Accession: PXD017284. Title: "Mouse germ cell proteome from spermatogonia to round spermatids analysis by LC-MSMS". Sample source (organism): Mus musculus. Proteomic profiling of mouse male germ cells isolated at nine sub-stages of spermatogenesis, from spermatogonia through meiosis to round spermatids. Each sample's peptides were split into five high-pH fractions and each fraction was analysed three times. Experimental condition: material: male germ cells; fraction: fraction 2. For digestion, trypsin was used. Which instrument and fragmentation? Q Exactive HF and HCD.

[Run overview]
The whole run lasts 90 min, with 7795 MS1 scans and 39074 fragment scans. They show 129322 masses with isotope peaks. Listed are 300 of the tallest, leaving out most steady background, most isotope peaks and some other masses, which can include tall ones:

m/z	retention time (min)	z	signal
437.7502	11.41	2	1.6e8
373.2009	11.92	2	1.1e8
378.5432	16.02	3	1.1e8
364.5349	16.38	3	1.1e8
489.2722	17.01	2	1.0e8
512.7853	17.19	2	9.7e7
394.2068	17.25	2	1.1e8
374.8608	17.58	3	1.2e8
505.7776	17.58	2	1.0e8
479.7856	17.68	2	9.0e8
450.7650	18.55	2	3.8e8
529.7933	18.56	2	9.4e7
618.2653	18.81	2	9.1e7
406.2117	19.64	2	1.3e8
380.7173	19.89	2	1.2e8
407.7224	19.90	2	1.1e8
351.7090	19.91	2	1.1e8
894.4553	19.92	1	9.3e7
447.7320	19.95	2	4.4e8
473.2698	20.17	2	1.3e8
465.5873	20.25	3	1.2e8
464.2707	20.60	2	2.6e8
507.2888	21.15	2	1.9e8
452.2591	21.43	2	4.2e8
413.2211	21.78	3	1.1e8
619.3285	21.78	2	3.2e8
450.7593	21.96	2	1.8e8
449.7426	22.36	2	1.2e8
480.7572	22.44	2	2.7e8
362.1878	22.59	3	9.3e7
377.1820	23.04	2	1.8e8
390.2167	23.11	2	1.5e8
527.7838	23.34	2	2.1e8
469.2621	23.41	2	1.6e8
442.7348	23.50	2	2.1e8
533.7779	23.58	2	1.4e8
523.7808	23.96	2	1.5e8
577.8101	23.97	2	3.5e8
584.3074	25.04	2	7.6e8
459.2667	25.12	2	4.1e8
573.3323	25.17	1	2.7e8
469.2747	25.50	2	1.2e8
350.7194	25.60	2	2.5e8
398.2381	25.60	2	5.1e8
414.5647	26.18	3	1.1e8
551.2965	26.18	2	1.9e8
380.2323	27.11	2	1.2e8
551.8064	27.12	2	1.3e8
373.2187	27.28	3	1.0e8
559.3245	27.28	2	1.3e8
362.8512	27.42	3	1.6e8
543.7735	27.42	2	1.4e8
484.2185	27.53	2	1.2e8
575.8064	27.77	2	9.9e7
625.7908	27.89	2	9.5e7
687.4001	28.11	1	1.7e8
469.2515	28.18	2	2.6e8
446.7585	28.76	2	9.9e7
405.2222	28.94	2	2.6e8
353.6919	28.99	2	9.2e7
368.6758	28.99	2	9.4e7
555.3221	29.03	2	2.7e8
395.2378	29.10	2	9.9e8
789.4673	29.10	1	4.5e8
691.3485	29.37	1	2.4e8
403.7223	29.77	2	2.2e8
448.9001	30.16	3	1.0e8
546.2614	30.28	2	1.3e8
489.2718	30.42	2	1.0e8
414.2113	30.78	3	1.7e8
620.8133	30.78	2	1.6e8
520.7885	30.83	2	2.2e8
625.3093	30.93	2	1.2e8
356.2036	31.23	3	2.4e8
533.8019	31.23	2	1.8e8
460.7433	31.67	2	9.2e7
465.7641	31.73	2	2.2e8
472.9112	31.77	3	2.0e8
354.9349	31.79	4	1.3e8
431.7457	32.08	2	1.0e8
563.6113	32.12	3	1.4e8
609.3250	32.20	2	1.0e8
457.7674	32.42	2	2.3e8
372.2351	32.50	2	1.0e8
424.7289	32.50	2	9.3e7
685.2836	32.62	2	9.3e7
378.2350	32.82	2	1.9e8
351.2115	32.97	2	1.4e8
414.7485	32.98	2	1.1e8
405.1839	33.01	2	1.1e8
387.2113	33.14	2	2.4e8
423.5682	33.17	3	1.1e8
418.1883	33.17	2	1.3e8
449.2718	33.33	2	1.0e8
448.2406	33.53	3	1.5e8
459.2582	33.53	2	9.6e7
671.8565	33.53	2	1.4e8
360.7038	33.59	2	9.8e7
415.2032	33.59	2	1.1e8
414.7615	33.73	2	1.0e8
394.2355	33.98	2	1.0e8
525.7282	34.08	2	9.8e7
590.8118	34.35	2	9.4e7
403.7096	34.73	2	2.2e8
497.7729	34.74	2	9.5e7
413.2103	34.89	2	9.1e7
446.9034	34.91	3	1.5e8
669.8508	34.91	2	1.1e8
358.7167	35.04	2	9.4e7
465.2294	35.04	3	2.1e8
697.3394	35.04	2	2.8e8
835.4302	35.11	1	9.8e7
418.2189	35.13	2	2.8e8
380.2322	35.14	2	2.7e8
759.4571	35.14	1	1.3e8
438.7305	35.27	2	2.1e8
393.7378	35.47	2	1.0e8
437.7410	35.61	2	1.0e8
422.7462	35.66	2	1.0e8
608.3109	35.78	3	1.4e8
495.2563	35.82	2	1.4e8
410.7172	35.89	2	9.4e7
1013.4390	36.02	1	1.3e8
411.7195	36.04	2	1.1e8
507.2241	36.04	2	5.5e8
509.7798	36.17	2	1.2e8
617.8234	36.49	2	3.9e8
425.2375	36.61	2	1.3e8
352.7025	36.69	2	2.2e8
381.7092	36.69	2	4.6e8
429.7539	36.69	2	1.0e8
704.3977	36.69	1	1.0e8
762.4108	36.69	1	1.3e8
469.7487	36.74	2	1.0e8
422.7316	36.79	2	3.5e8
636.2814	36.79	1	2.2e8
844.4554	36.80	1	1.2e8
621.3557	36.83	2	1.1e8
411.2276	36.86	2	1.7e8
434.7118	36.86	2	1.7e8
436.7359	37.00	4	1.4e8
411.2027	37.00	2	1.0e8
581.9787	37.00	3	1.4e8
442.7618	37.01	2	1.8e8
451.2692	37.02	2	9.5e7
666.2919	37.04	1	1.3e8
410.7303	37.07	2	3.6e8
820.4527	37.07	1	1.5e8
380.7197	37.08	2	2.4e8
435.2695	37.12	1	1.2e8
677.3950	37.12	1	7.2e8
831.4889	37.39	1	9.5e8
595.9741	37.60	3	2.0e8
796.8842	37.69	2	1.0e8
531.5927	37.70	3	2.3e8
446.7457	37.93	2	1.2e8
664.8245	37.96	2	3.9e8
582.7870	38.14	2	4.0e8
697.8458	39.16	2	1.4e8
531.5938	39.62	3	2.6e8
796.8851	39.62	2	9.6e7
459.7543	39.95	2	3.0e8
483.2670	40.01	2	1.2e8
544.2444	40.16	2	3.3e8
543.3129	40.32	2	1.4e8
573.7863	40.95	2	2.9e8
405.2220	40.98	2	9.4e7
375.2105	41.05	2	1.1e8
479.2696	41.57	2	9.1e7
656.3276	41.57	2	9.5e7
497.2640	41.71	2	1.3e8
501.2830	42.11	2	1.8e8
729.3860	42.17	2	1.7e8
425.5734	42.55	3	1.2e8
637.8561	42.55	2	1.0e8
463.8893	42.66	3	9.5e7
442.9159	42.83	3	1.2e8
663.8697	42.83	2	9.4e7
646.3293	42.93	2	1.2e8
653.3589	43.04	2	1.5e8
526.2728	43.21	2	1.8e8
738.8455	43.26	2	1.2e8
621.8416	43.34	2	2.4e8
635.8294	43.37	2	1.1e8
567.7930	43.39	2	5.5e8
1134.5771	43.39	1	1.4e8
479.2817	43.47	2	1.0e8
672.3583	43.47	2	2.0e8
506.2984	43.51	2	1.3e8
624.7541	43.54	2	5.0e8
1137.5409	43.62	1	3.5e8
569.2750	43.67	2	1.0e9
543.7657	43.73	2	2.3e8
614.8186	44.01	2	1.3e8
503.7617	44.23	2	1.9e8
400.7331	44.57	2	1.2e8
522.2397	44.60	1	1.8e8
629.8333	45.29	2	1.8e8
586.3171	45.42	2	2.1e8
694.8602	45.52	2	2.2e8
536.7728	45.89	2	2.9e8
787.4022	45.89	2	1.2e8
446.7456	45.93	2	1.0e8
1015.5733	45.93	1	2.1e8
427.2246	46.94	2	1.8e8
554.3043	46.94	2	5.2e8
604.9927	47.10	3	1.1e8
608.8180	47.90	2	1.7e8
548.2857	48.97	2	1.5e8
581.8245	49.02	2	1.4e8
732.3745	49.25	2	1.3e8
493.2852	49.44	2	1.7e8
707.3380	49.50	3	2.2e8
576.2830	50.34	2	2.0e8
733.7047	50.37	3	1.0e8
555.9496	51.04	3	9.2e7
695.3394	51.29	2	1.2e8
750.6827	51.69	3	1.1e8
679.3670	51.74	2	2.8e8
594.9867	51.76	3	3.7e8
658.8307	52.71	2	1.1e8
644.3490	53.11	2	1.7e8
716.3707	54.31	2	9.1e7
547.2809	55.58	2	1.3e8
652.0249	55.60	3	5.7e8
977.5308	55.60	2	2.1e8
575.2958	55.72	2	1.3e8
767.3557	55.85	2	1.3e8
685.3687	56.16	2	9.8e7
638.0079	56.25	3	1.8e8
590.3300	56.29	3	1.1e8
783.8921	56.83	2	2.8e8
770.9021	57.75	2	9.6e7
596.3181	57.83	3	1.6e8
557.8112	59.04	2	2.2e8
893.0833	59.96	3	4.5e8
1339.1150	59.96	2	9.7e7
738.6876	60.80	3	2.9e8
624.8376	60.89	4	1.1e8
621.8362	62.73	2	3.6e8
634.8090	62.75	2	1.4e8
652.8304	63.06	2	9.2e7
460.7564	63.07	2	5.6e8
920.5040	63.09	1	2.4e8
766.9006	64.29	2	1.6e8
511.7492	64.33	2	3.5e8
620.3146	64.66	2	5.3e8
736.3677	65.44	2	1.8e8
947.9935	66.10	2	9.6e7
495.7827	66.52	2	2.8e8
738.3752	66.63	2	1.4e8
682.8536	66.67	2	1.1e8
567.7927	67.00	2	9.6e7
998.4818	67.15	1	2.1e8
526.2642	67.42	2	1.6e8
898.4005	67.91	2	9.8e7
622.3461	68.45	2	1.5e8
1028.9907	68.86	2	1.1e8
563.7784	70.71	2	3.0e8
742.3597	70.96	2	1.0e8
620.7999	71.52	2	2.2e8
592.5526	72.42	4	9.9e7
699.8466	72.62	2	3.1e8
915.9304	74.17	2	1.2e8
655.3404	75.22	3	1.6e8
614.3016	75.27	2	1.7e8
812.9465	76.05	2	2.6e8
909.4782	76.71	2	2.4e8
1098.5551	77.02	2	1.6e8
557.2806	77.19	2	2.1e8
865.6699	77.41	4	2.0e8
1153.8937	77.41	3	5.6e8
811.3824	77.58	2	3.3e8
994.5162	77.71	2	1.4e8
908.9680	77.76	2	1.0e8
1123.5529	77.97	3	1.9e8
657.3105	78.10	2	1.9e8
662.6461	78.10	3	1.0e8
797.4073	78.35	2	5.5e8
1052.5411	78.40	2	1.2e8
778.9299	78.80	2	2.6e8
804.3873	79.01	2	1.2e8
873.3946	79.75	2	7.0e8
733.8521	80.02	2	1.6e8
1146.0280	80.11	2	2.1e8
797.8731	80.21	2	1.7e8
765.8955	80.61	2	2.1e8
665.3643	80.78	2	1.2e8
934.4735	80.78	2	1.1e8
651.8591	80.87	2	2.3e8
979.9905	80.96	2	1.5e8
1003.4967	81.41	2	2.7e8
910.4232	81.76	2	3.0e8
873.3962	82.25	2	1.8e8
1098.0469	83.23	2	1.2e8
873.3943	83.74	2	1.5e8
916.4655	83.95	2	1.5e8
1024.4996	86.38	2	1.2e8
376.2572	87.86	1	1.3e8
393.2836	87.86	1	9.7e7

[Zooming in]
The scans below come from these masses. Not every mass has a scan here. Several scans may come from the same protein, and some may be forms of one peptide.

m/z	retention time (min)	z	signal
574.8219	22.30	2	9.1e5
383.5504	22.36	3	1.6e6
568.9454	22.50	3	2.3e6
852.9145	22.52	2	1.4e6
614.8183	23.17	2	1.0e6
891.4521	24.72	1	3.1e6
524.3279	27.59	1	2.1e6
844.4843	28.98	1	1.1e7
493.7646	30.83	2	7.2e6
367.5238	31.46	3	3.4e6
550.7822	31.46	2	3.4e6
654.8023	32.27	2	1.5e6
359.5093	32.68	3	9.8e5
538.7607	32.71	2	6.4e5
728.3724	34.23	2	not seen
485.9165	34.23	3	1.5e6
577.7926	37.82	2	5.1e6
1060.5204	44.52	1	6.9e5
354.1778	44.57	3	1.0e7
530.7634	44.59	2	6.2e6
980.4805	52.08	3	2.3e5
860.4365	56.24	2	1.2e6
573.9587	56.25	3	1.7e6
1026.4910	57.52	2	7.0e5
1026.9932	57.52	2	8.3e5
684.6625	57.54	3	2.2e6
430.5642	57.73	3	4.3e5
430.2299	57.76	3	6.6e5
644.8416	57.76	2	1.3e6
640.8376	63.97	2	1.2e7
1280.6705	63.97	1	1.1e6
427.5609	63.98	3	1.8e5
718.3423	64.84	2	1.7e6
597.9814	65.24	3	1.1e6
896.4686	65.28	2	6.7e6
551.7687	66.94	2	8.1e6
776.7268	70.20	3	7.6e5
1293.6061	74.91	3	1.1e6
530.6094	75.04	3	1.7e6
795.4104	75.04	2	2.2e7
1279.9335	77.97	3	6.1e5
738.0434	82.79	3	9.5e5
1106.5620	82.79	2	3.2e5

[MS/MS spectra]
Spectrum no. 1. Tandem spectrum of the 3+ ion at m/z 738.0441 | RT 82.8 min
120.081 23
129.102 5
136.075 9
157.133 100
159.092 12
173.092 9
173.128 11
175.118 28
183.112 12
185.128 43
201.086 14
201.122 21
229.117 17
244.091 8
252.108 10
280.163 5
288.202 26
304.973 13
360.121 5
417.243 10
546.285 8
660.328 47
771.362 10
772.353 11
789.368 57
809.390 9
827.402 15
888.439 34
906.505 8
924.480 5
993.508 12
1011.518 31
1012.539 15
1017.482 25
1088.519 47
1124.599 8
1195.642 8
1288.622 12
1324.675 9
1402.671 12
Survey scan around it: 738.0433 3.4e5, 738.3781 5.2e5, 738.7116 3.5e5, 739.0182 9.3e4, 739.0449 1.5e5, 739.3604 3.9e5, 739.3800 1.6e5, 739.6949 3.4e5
Suggested sequence: AIIDLFHNSIAEVENEELR
P(correct): 99%
Protein: Nischarin (Nisch, Q80TM9)
Peak labels: 120.081 F immonium | 157.133 a2 | 173.092 internal AE-CO | 173.128 internal SI-CO | 175.118 y1 | 183.112 internal SI-H2O | 185.128 b2 | 201.086 internal AE | 201.122 internal SI | 229.117 internal ID | 244.091 internal EN | 252.108 internal HN | 288.202 y2 | 417.243 y3 | 546.285 y4 | 660.328 y5 | 771.362 y6-H2O | 789.368 y6 | 888.439 y7 | 924.480 b8 | 993.508 b9-H2O | 1011.518 b9 | 1017.482 y8 | 1088.519 y9 | 1124.599 b10 | 1195.642 b11 | 1288.622 y11 | 1324.675 b12 | 1402.671 y12

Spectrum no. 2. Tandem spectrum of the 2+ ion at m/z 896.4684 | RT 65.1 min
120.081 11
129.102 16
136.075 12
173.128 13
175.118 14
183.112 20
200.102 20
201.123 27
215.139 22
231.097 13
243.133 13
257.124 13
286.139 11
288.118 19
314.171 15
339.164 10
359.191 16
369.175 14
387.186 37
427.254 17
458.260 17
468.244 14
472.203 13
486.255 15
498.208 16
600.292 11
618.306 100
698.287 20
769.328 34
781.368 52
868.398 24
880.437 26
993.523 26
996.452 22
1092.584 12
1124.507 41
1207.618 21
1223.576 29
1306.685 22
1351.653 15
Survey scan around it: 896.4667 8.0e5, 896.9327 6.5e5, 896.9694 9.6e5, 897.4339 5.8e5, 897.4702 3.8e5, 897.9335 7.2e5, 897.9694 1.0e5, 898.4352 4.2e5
Suggested sequence: VTEGVVDVIVYPSATDK
P(correct): 99%
Protein: Probable RNA-binding protein 46 (Rbm46, P86049)
Peak labels: 129.102 y1-H2O | 136.075 Y immonium | 173.128 a2 | 183.112 b2-H2O | 201.123 b2 | 231.097 internal TE | 286.139 internal EGV | 288.118 internal TEG | 359.191 a4 | 369.175 b4-H2O | 387.186 b4 | 427.254 internal VDVI | 458.260 a5 | 468.244 b5-H2O | 472.203 internal PSATD | 486.255 b5 | 600.292 y6-H2O | 618.306 y6 | 781.368 y7 | 880.437 y8 | 993.523 y9 | 1092.584 y10 | 1207.618 y11 | 1306.685 y12
Further peaks fit a co-eluting peptide: ELAQQVQQVAAEYC[+57.0215]R (2+, m/z 896.93): 175.118 y1 | 243.133 b2 | 314.171 b3 | 498.208 y3 | 698.287 y5 | 769.328 y6 | 868.398 y7 | 996.452 y8 | 1124.507 y9 | 1223.576 y10

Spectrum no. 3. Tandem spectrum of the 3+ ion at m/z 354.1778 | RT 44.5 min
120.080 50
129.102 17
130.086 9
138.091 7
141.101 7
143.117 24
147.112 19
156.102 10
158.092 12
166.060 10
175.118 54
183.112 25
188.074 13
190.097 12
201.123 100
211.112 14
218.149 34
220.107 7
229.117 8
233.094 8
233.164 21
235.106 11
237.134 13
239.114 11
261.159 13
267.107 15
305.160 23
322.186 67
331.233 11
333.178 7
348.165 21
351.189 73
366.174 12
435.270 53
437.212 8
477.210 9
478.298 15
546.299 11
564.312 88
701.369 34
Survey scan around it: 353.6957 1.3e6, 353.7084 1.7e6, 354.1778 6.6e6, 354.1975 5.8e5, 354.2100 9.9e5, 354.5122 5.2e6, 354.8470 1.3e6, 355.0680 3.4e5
Suggested sequence: MEVHELFR
P(correct): 99%
Protein: Long-chain-fatty-acid--CoA ligase 1 (Acsl1, P41216)
Peak labels: 120.080 F immonium | 158.092 y1-NH3 | 175.118 y1 | 201.123 internal EV-CO | 229.117 internal EV | 233.094 a2 | 233.164 internal LF-CO | 237.134 internal VH | 239.114 internal HE-CO | 261.159 internal LF | 267.107 internal HE | 305.160 y2-NH3 | 322.186 y2 | 348.165 internal EVH-H2O | 351.189 y5^2 | 366.174 internal EVH | 435.270 y3 | 546.299 y4-H2O | 564.312 y4 | 701.369 y5

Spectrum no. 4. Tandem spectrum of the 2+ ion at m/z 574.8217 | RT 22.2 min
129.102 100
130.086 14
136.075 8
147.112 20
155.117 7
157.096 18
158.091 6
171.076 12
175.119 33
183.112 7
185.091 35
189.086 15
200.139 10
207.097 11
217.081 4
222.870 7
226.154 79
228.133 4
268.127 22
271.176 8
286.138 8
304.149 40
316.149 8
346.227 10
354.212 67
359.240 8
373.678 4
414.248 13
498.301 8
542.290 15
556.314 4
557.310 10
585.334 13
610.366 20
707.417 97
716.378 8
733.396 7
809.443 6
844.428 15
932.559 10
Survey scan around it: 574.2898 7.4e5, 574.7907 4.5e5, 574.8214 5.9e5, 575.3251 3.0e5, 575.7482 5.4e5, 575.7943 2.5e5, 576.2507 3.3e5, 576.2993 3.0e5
Suggested sequence: SEPKPPVPAAR
P(correct): 98%
Protein: Rab11 family-interacting protein 1 (Rab11fip1, Q9D620)
Peak labels: 158.091 y1-NH3 | 175.119 y1 | 189.086 a2 | 217.081 b2 | 286.138 a3 | 354.212 y7^2 | 414.248 y4 | 610.366 y6 | 707.417 y7 | 932.559 y9

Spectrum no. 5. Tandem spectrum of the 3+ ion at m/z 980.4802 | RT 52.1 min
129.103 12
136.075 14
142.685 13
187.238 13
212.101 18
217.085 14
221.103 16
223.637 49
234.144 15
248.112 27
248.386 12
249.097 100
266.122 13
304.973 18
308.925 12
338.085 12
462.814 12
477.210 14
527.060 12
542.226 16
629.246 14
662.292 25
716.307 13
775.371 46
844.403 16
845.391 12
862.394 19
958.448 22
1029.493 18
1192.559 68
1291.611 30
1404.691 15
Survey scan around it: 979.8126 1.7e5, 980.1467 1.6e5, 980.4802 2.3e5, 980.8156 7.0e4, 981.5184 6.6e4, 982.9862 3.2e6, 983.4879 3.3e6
Suggested sequence: QHLN[+0.9840]GQISPNSENLLVYANKEESHSK isolated at M+2
P(correct): 85%
Other possibilities: other [15%]
Protein: Probable RNA-binding protein 46 (Rbm46, P86049)
Peak labels: 129.103 y1-H2O | 136.075 Y immonium | 212.101 internal PN | 221.103 y4-NH3^2 | 234.144 y2 | 248.112 b2-H2O | 249.097 b2-NH3 | 266.122 b2 | 477.210 b4-NH3 | 662.292 b6-NH3 | 716.307 y6 | 775.371 b7-NH3 | 844.403 y7 | 862.394 b8-NH3 | 958.448 y8 | 1029.493 y9 | 1192.559 y10 | 1291.611 y11 | 1404.691 y12

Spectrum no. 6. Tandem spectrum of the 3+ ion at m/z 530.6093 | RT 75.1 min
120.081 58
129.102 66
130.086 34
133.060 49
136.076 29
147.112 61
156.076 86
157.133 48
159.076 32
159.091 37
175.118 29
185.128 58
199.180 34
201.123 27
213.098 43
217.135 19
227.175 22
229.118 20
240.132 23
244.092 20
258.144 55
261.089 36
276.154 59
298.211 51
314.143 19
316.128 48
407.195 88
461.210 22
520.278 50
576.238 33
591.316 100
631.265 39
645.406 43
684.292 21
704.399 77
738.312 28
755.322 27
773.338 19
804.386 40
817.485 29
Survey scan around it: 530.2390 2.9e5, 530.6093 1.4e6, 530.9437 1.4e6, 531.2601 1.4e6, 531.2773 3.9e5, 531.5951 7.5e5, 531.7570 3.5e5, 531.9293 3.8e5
Suggested sequence: TGTQNEAALLALMEK
P(correct): 99%
Protein: Probable RNA-binding protein 46 (Rbm46, P86049)
Peak labels: 129.102 y1-H2O | 130.086 y1-NH3 | 147.112 y1 | 157.133 internal AL-CO | 159.076 b2 | 185.128 internal AL | 199.180 internal LL-CO | 227.175 internal LL | 244.092 internal NE | 258.144 y2-H2O | 261.089 internal ME | 276.154 y2 | 298.211 internal ALL | 407.195 y3 | 520.278 y4 | 591.316 y5 | 631.265 b6 | 684.292 b7-H2O | 704.399 y6 | 755.322 b8-H2O | 773.338 b8 | 817.485 y7

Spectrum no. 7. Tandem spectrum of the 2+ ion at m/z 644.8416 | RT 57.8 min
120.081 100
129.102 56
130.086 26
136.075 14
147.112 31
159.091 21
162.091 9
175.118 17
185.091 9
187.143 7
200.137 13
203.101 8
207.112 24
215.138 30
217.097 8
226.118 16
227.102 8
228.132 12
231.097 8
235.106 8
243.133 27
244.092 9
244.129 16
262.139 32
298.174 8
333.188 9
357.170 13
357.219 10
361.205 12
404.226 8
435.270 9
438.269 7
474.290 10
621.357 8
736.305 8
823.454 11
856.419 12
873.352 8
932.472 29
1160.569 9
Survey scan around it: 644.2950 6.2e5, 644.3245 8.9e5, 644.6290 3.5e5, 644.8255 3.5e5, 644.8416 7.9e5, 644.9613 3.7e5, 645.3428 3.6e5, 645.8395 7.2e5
Suggested sequence: KDLPSLLEMDK
P(correct): 99%
Protein: Coiled-coil domain-containing protein 174 (Ccdc174, Q3U155)
Peak labels: 129.102 y1-H2O | 130.086 y1-NH3 | 147.112 y1 | 226.118 b2-H2O | 227.102 b2-NH3 | 244.129 b2 | 262.139 y2 | 298.174 internal LPS | 932.472 y8 | 1160.569 y10

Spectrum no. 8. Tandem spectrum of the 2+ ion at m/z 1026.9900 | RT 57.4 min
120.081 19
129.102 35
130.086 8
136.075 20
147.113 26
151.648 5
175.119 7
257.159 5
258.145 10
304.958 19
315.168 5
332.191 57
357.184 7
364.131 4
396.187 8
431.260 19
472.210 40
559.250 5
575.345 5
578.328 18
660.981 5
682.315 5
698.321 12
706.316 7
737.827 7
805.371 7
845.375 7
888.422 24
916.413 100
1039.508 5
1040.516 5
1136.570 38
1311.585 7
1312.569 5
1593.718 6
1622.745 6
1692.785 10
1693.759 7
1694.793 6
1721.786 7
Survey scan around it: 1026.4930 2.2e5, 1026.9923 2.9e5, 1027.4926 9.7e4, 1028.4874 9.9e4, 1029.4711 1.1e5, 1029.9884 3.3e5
Suggested sequence: AERDPEFAPPSNYFVGQK isolated at M+1
P(correct): 99%
Protein: Coiled-coil domain-containing protein 174 (Ccdc174, Q3U155)
Peak labels: 120.081 F immonium | 129.102 y1-H2O | 130.086 y1-NH3 | 136.075 Y immonium | 147.113 y1 | 257.159 y2-H2O | 258.145 y2-NH3 | 315.168 y3-NH3 | 332.191 y3 | 357.184 b3 | 396.187 internal PPSN | 431.260 y4 | 472.210 b4 | 559.250 internal PPSNY | 578.328 y5 | 706.316 internal PPSNYF | 737.827 b13^2 | 845.375 b7 | 888.422 a8 | 916.413 b8 | 1039.508 y9 | 1040.516 y9 iso1 | 1136.570 y10 | 1311.585 b12

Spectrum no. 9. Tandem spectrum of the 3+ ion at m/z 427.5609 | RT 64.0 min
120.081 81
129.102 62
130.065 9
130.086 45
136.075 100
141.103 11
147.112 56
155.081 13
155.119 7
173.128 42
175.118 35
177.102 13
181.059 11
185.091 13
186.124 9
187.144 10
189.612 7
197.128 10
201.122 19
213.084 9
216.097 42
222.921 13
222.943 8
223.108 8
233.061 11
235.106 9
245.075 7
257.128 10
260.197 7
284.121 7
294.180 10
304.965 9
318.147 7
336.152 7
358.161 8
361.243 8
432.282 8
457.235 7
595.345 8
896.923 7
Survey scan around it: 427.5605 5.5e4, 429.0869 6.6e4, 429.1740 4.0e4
Suggested sequence: SQIDELYATIK
P(correct): 99%
Protein: Long-chain-fatty-acid--CoA ligase 1 (Acsl1, P41216)
Peak labels: 129.102 y1-H2O | 130.086 y1-NH3 | 136.075 Y immonium | 147.112 y1 | 216.097 b2 | 260.197 y2 | 318.147 internal YAT-H2O | 336.152 internal YAT | 358.161 internal IDE | 361.243 y3 | 432.282 y4 | 595.345 y5

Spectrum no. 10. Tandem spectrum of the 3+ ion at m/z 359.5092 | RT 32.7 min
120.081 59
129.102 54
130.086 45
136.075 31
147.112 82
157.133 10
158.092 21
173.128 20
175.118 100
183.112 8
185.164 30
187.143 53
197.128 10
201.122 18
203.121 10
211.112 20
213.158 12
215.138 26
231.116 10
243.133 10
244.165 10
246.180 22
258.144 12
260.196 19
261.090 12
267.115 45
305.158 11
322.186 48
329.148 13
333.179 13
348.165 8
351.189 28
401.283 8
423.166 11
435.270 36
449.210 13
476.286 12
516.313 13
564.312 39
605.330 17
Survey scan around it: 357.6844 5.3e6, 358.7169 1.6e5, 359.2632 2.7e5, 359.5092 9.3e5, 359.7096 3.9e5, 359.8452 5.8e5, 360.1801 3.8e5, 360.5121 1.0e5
Relative to scan 3, this peptide measures about 15.99 Da heavier. Shared peaks include scan 3's y1, y2, y3, y4 and y5^2.
Suggested sequence: M[+15.9949]EVHELFR
P(correct): 99%
Protein: Long-chain-fatty-acid--CoA ligase 1 (Acsl1, P41216)
Peak labels: 120.081 F immonium | 158.092 y1-NH3 | 175.118 y1 | 305.158 y2-NH3 | 322.186 y2 | 351.189 y5^2 | 435.270 y3 | 449.210 b4-CH4SO | 564.312 y4

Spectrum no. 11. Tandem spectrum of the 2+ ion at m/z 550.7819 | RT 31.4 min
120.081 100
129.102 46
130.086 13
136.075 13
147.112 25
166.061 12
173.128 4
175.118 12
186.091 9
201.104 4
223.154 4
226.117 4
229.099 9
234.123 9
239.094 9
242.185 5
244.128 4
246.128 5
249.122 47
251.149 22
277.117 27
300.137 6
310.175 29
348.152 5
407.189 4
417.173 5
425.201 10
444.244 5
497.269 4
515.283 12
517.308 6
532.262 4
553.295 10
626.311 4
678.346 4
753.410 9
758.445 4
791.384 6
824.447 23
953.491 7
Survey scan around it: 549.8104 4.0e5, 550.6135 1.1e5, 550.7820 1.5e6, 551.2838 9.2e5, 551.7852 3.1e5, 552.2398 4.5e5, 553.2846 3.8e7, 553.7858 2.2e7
Suggested sequence: FEASIKDYK
P(correct): 99%
Protein: DNA-directed RNA polymerases I and III subunit RPAC2 (Polr1d, P97304)
Peak labels: 120.081 F immonium | 129.102 y1-H2O | 130.086 y1-NH3 | 136.075 Y immonium | 147.112 y1 | 242.185 internal IK | 244.128 internal KD | 249.122 a2 | 277.117 b2 | 310.175 y2 | 348.152 b3 | 407.189 y3-H2O | 417.173 b4-H2O | 425.201 y3 | 444.244 internal SIKD | 553.295 y4 | 753.410 y6 | 791.384 b7 | 824.447 y7 | 953.491 y8

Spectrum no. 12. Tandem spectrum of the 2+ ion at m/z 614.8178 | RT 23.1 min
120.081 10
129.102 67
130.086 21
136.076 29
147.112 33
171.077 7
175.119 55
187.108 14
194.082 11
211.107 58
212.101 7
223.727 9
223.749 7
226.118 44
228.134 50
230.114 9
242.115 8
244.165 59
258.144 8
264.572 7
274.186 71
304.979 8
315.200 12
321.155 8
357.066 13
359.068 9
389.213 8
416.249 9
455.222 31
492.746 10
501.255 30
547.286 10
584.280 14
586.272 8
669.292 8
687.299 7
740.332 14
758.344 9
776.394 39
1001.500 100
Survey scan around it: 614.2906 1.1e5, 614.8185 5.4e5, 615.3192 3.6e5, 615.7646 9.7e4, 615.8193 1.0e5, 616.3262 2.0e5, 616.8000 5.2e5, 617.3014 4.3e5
Suggested sequence: VQPQTQMTAPK
P(correct): 99%
Protein: CDKN1A interacting zinc finger protein 1 (Ciz1, Q8VEH2)
Peak labels: 129.102 y1-H2O | 130.086 y1-NH3 | 147.112 y1 | 211.107 b2-NH3 | 212.101 internal QT-H2O | 226.118 internal QP | 228.134 b2 | 230.114 internal QT | 244.165 y2 | 315.200 y3 | 416.249 y4 | 455.222 internal QPQT | 492.746 y9-NH3^2 | 501.255 y9^2 | 547.286 y5 | 776.394 y7 | 1001.500 y9

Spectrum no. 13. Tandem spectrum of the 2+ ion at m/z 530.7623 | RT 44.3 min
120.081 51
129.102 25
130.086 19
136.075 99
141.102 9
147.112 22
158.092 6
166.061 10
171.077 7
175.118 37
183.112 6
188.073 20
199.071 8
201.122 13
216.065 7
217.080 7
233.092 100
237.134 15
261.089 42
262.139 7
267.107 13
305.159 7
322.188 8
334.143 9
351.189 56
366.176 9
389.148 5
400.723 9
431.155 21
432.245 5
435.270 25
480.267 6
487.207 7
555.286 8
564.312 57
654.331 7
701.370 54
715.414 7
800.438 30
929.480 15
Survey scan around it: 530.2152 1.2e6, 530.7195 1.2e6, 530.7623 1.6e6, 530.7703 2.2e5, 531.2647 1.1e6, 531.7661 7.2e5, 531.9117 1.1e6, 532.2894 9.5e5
Same neutral mass as scan 3, at another charge and at about the same time. Recurring here: scan 3's y1, y2, y3, y4, y5 and y5^2.
Suggested sequence: MEVHELFR
P(correct): 99%
Protein: Long-chain-fatty-acid--CoA ligase 1 (Acsl1, P41216)
Peak labels: 120.081 F immonium | 158.092 y1-NH3 | 175.118 y1 | 233.092 a2 | 237.134 internal VH | 261.089 b2 | 267.107 internal HE | 305.159 y2-NH3 | 322.188 y2 | 351.189 y5^2 | 366.176 internal EVH | 400.723 y6^2 | 435.270 y3 | 564.312 y4 | 701.370 y5 | 800.438 y6 | 929.480 y7

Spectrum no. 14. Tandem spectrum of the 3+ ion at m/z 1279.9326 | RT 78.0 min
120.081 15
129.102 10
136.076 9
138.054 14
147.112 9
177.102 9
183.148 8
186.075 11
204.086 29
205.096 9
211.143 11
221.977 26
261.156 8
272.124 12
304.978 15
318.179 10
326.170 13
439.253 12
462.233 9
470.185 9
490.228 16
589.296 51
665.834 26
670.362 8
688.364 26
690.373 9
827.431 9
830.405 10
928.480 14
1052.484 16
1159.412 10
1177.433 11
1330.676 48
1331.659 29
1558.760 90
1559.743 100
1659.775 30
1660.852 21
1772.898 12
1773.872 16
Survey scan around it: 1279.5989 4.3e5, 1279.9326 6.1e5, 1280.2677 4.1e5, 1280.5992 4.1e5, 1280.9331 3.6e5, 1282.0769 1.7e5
Suggested sequence: none found

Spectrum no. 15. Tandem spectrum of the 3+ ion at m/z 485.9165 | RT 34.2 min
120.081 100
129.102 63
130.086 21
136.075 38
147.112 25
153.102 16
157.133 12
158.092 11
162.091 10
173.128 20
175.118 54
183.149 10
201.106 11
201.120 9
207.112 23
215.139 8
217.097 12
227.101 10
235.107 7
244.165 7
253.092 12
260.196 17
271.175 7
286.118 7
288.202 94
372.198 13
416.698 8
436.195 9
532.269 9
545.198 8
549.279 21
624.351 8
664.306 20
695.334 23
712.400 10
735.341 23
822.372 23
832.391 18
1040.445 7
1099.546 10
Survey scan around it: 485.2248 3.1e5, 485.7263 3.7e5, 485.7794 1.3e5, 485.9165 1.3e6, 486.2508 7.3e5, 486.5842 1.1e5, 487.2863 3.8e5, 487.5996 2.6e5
Suggested sequence: KPMGPIHYEDIR
P(correct): 99%
Protein: Coiled-coil domain-containing protein 174 (Ccdc174, Q3U155)
Peak labels: 136.075 Y immonium | 158.092 y1-NH3 | 175.118 y1 | 271.175 y2-NH3 | 288.202 y2 | 372.198 b7-H2O^2 | 416.698 y6^2 | 532.269 y4 | 545.198 internal HYED | 624.351 b6 | 695.334 y5 | 832.391 y6 | 1099.546 y9

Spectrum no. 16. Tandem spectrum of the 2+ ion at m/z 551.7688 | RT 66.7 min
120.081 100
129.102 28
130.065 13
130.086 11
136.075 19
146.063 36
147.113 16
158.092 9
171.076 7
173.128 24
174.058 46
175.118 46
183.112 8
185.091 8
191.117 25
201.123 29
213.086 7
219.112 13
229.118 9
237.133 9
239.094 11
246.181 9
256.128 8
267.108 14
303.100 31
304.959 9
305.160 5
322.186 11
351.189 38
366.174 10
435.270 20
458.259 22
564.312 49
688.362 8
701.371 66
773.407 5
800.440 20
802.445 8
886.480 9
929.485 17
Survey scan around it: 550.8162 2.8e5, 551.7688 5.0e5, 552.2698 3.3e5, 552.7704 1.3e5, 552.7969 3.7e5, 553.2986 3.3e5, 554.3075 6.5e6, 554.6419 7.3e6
Compared with scan 3, this peptide measures about 42.01 Da heavier. Shared peaks include scan 3's y1, y2, y3, y4, y5 and y5^2.
Suggested sequence: [+42.0106]-MEVHELFR
P(correct): 99%
Protein: Long-chain-fatty-acid--CoA ligase 1 (Acsl1, P41216)
Peak labels: 120.081 F immonium | 146.063 a1 | 158.092 y1-NH3 | 174.058 b1 | 175.118 y1 | 201.123 internal EV-CO | 229.118 internal EV | 237.133 internal VH | 267.108 internal HE | 303.100 b2 | 305.160 y2-NH3 | 322.186 y2 | 351.189 y5^2 | 366.174 internal EVH | 435.270 y3 | 564.312 y4 | 701.371 y5 | 800.440 y6 | 929.485 y7

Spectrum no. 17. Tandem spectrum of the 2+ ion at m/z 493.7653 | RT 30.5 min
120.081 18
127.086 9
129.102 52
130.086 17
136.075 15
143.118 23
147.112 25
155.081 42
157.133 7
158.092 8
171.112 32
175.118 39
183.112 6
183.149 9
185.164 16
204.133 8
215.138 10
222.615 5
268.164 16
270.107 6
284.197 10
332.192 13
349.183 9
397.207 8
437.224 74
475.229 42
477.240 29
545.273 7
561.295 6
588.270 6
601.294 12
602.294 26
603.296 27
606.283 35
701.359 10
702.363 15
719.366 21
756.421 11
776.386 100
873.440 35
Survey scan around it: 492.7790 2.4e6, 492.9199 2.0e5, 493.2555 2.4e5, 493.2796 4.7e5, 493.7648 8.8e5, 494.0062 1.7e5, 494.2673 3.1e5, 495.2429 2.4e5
Suggested sequence: IPGLEQSSR
P(correct): 99%
Protein: Nibrin (Nbn, Q9R207)
Peak labels: 127.086 internal PG-CO | 143.118 internal GL-CO | 155.081 internal PG | 158.092 y1-NH3 | 171.112 internal GL | 175.118 y1 | 183.149 a2 | 268.164 b3 | 349.183 y3 | 397.207 internal PGLE | 437.224 y8^2 | 477.240 y4 | 588.270 y5-H2O | 606.283 y5 | 701.359 y6-H2O | 719.366 y6 | 776.386 y7 | 873.440 y8

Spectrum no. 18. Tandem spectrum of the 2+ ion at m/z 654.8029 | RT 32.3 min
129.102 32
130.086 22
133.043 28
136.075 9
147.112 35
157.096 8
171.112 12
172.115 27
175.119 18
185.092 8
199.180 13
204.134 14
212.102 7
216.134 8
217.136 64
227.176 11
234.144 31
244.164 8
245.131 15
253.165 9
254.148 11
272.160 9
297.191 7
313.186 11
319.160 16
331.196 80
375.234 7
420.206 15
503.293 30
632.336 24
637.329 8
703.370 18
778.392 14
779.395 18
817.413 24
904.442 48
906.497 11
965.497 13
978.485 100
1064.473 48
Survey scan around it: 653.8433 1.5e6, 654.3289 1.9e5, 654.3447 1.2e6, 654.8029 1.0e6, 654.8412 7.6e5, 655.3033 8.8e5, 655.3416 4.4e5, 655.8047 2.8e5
Suggested sequence: MLC[+57.0215]SNAEGASLR
P(correct): 99%
Protein: BTB/POZ domain-containing protein KCTD9 (Kctd9, A0AA74KUV6)
Peak labels: 133.043 C(cam) immonium | 175.119 y1 | 217.136 a2 | 245.131 b2 | 254.148 internal ASL-H2O | 272.160 internal ASL | 375.234 y3 | 503.293 y5 | 632.336 y6 | 703.370 y7 | 817.413 y8 | 904.442 y9 | 1064.473 y10

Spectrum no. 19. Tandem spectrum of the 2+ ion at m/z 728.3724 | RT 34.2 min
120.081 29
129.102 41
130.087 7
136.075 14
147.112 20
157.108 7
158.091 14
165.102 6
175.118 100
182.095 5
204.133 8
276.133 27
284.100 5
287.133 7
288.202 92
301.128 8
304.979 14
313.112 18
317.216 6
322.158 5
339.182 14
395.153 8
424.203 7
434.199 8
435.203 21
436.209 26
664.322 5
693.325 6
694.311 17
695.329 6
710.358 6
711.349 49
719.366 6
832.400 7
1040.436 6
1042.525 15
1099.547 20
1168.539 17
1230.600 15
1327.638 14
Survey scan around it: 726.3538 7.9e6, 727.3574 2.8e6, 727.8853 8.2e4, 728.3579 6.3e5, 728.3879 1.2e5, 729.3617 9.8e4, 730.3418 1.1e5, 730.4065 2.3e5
Same neutral mass as scan 15, in a different charge state and at about the same time. Shared peaks include that scan's y1, y2, y5, y6 and y9.
Suggested sequence: KPMGPIHYEDIR
P(correct): 99%
Protein: Coiled-coil domain-containing protein 174 (Ccdc174, Q3U155)
Peak labels: 136.075 Y immonium | 157.108 y1-H2O | 158.091 y1-NH3 | 175.118 y1 | 288.202 y2 | 301.128 internal HY | 339.182 b3-H2O | 664.322 y11^2 | 695.329 y5 | 719.366 prec-H2O^2 | 832.400 y6 | 1042.525 y8 | 1099.547 y9 | 1168.539 b10 | 1230.600 y10 | 1327.638 y11

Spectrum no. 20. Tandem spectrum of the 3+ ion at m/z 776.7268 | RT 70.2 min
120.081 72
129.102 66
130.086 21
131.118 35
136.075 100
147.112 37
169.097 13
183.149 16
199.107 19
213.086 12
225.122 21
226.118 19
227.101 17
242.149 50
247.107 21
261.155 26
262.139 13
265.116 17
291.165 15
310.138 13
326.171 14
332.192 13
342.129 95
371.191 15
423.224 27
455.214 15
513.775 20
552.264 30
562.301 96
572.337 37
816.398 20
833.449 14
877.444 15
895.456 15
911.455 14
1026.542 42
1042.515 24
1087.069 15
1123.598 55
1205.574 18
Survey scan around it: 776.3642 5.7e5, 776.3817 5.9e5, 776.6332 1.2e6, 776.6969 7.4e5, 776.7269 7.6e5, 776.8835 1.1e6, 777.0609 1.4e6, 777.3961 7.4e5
Suggested sequence: KQPPDIESFYPPIDEPAIGSK
P(correct): 90%
Protein: Nibrin (Nbn, Q9R207)
Peak labels: 120.081 b2-H2O^2 | 129.102 y1-H2O | 130.086 y1-NH3 | 136.075 Y immonium | 147.112 y1 | 169.097 b3-NH3^2 | 199.107 internal EP-CO | 213.086 internal PD | 226.118 internal QP | 227.101 internal EP | 242.149 internal AIG | 291.165 y3 | 310.138 internal PPD | 326.171 internal PDI | 342.129 internal DEP | 423.224 internal PPDI | 455.214 internal PDIE | 513.775 y10^2 | 552.264 internal PPDIE | 562.301 y11^2 | 572.337 y6 | 877.444 b8-H2O | 895.456 b8 | 1026.542 y10 | 1042.515 b9 | 1123.598 y11 | 1205.574 b10

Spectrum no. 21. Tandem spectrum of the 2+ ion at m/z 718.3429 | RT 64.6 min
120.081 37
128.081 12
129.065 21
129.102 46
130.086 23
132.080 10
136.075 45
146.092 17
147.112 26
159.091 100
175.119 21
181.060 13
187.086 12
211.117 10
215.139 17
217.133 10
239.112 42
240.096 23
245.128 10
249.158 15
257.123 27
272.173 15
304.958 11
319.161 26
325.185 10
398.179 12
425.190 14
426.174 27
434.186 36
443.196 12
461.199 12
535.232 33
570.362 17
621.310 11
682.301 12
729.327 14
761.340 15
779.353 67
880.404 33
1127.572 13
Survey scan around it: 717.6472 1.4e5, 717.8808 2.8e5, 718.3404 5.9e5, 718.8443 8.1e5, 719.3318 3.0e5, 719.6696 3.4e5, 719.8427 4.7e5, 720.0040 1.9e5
Suggested sequence: QQWITPFTN[+0.9840]GDK
P(correct): 99%
Protein: Short-chain specific acyl-CoA dehydrogenase, mitochondrial (Acads, Q07417)
Peak labels: 120.081 F immonium | 129.102 y1-H2O | 130.086 y1-NH3 | 147.112 y1 | 159.091 W immonium | 215.139 internal IT | 217.133 internal PF-CO | 239.112 b2-H2O | 240.096 b2-NH3 | 245.128 internal PF | 257.123 b2 | 319.161 y3 | 425.190 b3-H2O | 426.174 b3-NH3 | 434.186 y4 | 461.199 internal PFTN[+0.9840] | 535.232 y5 | 682.301 y6 | 761.340 y7-H2O | 779.353 y7 | 880.404 y8

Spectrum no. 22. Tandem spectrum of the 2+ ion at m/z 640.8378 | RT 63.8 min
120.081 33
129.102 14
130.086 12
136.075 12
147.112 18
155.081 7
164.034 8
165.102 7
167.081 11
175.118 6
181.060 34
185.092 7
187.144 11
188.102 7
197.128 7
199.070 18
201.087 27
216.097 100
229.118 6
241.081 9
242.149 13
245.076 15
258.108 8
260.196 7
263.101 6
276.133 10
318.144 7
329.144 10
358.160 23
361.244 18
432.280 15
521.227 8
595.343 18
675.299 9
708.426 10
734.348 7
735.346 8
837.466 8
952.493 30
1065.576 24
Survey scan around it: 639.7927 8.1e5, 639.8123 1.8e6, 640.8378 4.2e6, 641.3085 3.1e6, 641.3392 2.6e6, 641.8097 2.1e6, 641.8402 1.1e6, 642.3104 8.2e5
Same neutral mass as scan 9, in a different charge state and at about the same time. Recurring here: scan 9's b2, y1, y2, y3, y4 and y5.
Suggested sequence: SQIDELYATIK
P(correct): 99%
Protein: Long-chain-fatty-acid--CoA ligase 1 (Acsl1, P41216)
Peak labels: 129.102 y1-H2O | 130.086 y1-NH3 | 136.075 Y immonium | 147.112 y1 | 188.102 a2 | 199.070 b2-NH3 | 216.097 b2 | 229.118 internal ID | 242.149 internal QI | 245.076 internal DE | 260.196 y2 | 358.160 internal IDE | 361.244 y3 | 432.280 y4 | 595.343 y5 | 708.426 y6 | 837.466 y7 | 952.493 y8 | 1065.576 y9

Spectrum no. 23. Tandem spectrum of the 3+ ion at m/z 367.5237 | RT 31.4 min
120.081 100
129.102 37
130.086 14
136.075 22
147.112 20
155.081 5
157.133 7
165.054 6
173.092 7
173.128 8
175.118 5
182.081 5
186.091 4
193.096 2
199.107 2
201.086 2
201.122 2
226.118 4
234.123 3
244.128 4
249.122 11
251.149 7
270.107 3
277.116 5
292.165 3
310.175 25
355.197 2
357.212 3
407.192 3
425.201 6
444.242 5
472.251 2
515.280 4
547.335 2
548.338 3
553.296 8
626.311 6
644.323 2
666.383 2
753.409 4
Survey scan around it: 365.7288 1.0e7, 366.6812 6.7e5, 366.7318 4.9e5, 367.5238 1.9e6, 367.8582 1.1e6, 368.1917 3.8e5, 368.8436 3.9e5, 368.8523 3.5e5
The same neutral mass as scan 11, in a different charge state and at about the same time. Shared peaks include that scan's b2, y1, y2, y3, y4 and y6.
Suggested sequence: FEASIKDYK
P(correct): 99%
Protein: DNA-directed RNA polymerases I and III subunit RPAC2 (Polr1d, P97304)
Peak labels: 120.081 F immonium | 129.102 y1-H2O | 130.086 y1-NH3 | 136.075 Y immonium | 147.112 y1 | 173.092 internal EA-CO | 173.128 internal SI-CO | 201.086 internal EA | 201.122 internal SI | 244.128 internal KD | 249.122 a2 | 277.116 b2 | 292.165 y2-H2O | 310.175 y2 | 357.212 internal IKD | 407.192 y3-H2O | 425.201 y3 | 444.242 internal SIKD | 553.296 y4 | 666.383 y5 | 753.409 y6

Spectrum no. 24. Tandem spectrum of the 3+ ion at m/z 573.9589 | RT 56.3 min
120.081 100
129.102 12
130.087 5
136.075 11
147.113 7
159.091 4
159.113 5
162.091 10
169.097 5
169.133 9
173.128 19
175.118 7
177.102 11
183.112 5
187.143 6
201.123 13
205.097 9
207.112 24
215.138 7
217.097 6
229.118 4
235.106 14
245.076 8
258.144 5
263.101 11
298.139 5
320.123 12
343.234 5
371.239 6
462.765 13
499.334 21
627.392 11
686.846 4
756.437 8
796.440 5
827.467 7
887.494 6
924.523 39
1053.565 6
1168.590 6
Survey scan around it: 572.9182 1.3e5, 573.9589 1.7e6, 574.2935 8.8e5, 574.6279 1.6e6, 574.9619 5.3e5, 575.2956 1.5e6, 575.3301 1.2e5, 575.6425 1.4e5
Suggested sequence: FSLGFDEPAEQPVRK
P(correct): 99%
Protein: Jupiter microtubule associated homolog 1 (Jpt1, P97825)
Peak labels: 120.081 F immonium | 129.102 y1-H2O | 130.087 y1-NH3 | 147.113 y1 | 169.097 internal PA | 173.128 internal SL-CO | 177.102 internal GF-CO | 183.112 internal SL-H2O | 201.123 internal SL | 205.097 internal GF | 207.112 a2 | 217.097 b2-H2O | 235.106 b2 | 245.076 internal DE | 258.144 internal SLG | 263.101 internal FD | 298.139 internal EPA | 320.123 internal GFD | 462.765 y8^2 | 499.334 y4 | 627.392 y5 | 686.846 y12^2 | 756.437 y6 | 827.467 y7 | 924.523 y8 | 1053.565 y9 | 1168.590 y10

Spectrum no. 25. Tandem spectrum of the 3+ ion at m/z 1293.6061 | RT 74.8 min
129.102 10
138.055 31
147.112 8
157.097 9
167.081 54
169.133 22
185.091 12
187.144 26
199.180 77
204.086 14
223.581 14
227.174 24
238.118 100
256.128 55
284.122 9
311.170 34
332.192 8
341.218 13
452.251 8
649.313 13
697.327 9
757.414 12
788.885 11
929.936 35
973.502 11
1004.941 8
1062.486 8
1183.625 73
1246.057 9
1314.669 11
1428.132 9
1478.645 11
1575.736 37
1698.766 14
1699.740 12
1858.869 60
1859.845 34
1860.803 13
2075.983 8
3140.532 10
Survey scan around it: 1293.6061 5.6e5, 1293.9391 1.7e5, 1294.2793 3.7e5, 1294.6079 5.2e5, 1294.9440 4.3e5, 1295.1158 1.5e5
Suggested sequence: IIPSAPVNMTTYVADTESEPADTC[+57.0215]MPLSERPEEVK isolated at M+1
P(correct): 90%
Protein: Nibrin (Nbn, Q9R207)
Peak labels: 129.102 y1-H2O | 147.112 y1 | 199.180 a2 | 227.174 b2 | 238.118 internal PSA-H2O | 256.128 internal PSA | 284.122 internal PAD | 311.170 internal PVN | 452.251 internal PSAPV | 757.414 y6 | 929.936 y16^2 | 973.502 y8 | 1183.625 y10 | 1246.057 y22^2 | 1314.669 y11 | 1575.736 y13 | 1698.766 y30^2 | 1858.869 y16

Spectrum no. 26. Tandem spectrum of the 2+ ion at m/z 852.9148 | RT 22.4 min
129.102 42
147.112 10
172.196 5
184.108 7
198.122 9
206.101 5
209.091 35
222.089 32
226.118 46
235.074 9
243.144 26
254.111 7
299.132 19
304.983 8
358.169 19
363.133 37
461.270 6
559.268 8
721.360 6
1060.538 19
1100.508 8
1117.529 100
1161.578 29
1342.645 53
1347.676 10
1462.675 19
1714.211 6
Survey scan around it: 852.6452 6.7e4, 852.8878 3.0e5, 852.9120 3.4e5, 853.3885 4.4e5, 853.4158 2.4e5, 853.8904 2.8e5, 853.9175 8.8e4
Suggested sequence: NKDWTSQQQQNSIK
P(correct): 90%
Protein: Nibrin (Nbn, Q9R207)
Peak labels: 129.102 y1-H2O | 147.112 y1 | 226.118 b2-NH3 | 243.144 b2 | 358.169 b3 | 461.270 y4 | 1060.538 y9 | 1161.578 y10 | 1347.676 y11 | 1462.675 y12

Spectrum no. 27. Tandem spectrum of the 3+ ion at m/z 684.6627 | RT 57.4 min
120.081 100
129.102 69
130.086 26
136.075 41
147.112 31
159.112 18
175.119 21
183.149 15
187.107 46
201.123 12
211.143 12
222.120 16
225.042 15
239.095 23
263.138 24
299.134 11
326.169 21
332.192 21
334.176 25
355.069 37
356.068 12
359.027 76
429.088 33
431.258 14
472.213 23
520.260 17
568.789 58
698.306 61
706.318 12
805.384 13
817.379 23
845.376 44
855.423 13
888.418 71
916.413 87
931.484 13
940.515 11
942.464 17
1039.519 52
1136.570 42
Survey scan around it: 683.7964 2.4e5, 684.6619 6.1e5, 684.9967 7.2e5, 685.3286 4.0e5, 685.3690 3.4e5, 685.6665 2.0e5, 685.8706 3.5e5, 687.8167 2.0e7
Suggested sequence: AERDPEFAPPSNYFVGQK
P(correct): 99%
Protein: Coiled-coil domain-containing protein 174 (Ccdc174, Q3U155)
Peak labels: 120.081 F immonium | 129.102 y1-H2O | 130.086 y1-NH3 | 136.075 Y immonium | 147.112 y1 | 299.134 internal PSN | 332.192 y3 | 431.258 y4 | 472.213 b4 | 520.260 y9^2 | 568.789 y10^2 | 698.306 b6 | 706.318 internal PPSNYF | 817.379 a7 | 845.376 b7 | 888.418 a8 | 916.413 b8 | 942.464 y8 | 1039.519 y9 | 1136.570 y10

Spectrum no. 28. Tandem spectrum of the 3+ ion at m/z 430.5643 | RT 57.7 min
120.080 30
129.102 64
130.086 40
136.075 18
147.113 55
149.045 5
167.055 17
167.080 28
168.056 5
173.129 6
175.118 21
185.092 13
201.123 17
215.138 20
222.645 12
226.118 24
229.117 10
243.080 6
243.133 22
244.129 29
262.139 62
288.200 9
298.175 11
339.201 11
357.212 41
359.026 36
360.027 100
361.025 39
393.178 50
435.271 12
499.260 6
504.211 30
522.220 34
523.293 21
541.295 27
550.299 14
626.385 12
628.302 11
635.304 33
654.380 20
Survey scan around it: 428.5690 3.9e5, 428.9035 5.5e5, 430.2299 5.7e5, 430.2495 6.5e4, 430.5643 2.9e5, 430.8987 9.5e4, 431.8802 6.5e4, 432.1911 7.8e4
Suggested sequence: KDLPSLLEMDK isolated at M+1
P(correct): 99%
Protein: Coiled-coil domain-containing protein 174 (Ccdc174, Q3U155)
Peak labels: 129.102 y1-H2O | 130.086 y1-NH3 | 147.113 y1 | 167.080 internal PS-H2O | 173.129 internal SL-CO | 185.092 internal PS | 201.123 internal SL | 215.138 internal LE-CO | 226.118 b2-H2O | 229.117 internal DL | 243.133 internal LE | 244.129 b2 | 262.139 y2 | 298.175 internal LPS | 339.201 b3-H2O | 357.212 b3 | 393.178 y3 | 504.211 y4-H2O | 522.220 y4 | 541.295 b5 | 626.385 a6 | 635.304 y5 | 654.380 b6

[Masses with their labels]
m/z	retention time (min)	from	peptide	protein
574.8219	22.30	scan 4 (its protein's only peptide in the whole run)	SEPKPPVPAAR	Rab11fip1 (rests on one peptide)
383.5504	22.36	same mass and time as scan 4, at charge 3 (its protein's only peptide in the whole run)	SEPKPPVPAAR	Rab11fip1 (rests on one peptide)
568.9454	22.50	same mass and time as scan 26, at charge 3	NKDWTSQQQQNSIK	Nbn
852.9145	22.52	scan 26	NKDWTSQQQQNSIK	Nbn
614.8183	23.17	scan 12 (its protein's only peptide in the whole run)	VQPQTQMTAPK	Ciz1 (rests on one peptide)
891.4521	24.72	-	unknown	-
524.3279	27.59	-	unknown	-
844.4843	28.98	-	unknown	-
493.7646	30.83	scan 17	IPGLEQSSR	Nbn
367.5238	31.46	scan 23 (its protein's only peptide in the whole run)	FEASIKDYK	Polr1d (rests on one peptide)
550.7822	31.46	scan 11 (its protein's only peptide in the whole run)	FEASIKDYK	Polr1d (rests on one peptide)
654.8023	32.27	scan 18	MLC[+57.0215]SNAEGASLR	Kctd9
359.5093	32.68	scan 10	M[+15.9949]EVHELFR	Acsl1
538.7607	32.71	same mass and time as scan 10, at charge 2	M[+15.9949]EVHELFR	Acsl1
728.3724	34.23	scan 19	KPMGPIHYEDIR	Ccdc174
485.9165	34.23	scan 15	KPMGPIHYEDIR	Ccdc174
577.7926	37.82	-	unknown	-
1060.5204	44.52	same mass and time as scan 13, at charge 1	MEVHELFR	Acsl1
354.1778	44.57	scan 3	MEVHELFR	Acsl1
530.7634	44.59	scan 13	MEVHELFR	Acsl1
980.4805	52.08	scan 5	QHLN[+0.9840]GQISPNSENLLVYANKEESHSK isolated at M+2	Rbm46
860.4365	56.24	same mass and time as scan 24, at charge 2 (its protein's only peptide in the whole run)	FSLGFDEPAEQPVRK	Jpt1 (rests on one peptide)
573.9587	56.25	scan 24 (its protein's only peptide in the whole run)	FSLGFDEPAEQPVRK	Jpt1 (rests on one peptide)
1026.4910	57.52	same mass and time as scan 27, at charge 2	AERDPEFAPPSNYFVGQK	Ccdc174
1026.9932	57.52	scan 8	AERDPEFAPPSNYFVGQK isolated at M+1	Ccdc174
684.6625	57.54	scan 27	AERDPEFAPPSNYFVGQK	Ccdc174
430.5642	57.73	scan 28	KDLPSLLEMDK isolated at M+1	Ccdc174
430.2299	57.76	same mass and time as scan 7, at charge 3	KDLPSLLEMDK	Ccdc174
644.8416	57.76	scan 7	KDLPSLLEMDK	Ccdc174
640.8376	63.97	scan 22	SQIDELYATIK	Acsl1
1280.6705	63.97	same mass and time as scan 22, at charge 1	SQIDELYATIK	Acsl1
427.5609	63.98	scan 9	SQIDELYATIK	Acsl1
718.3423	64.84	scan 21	QQWITPFTN[+0.9840]GDK	Acads
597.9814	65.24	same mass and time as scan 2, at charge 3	VTEGVVDVIVYPSATDK	Rbm46
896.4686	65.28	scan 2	VTEGVVDVIVYPSATDK	Rbm46
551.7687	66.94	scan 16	[+42.0106]-MEVHELFR	Acsl1
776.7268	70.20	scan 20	KQPPDIESFYPPIDEPAIGSK	Nbn
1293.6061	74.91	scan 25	IIPSAPVNMTTYVADTESEPADTC[+57.0215]MPLSERPEEVK isolated at M+1	Nbn
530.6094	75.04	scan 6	TGTQNEAALLALMEK	Rbm46
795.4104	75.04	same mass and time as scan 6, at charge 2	TGTQNEAALLALMEK	Rbm46
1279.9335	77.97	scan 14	unknown	-
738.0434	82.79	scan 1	AIIDLFHNSIAEVENEELR	Nisch
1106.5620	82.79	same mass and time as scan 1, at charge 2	AIIDLFHNSIAEVENEELR	Nisch

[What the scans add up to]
- Scans 2, 5 and 6: 3 peptides of Probable RNA-binding protein 46 (Rbm46, P86049). These scans cover residues 17-31, 164-180 and 317-342 of its 533 residues.
- Scans 3, 9, 10, 13, 16 and 22: 2 peptides of Long-chain-fatty-acid--CoA ligase 1 (Acsl1, P41216). These scans cover residues 1-8 and 688-698 of its 699 residues.
- Scans 7, 8, 15, 19, 27 and 28: 3 peptides of Coiled-coil domain-containing protein 174 (Ccdc174, Q3U155). These scans cover residues 179-189, 229-240 and 385-402 of its 467 residues.
- Scans 17, 20, 25 and 26: 4 peptides of Nibrin (Nbn, Q9R207). These scans cover residues 188-208, 352-395 and 443-456 of its 751 residues.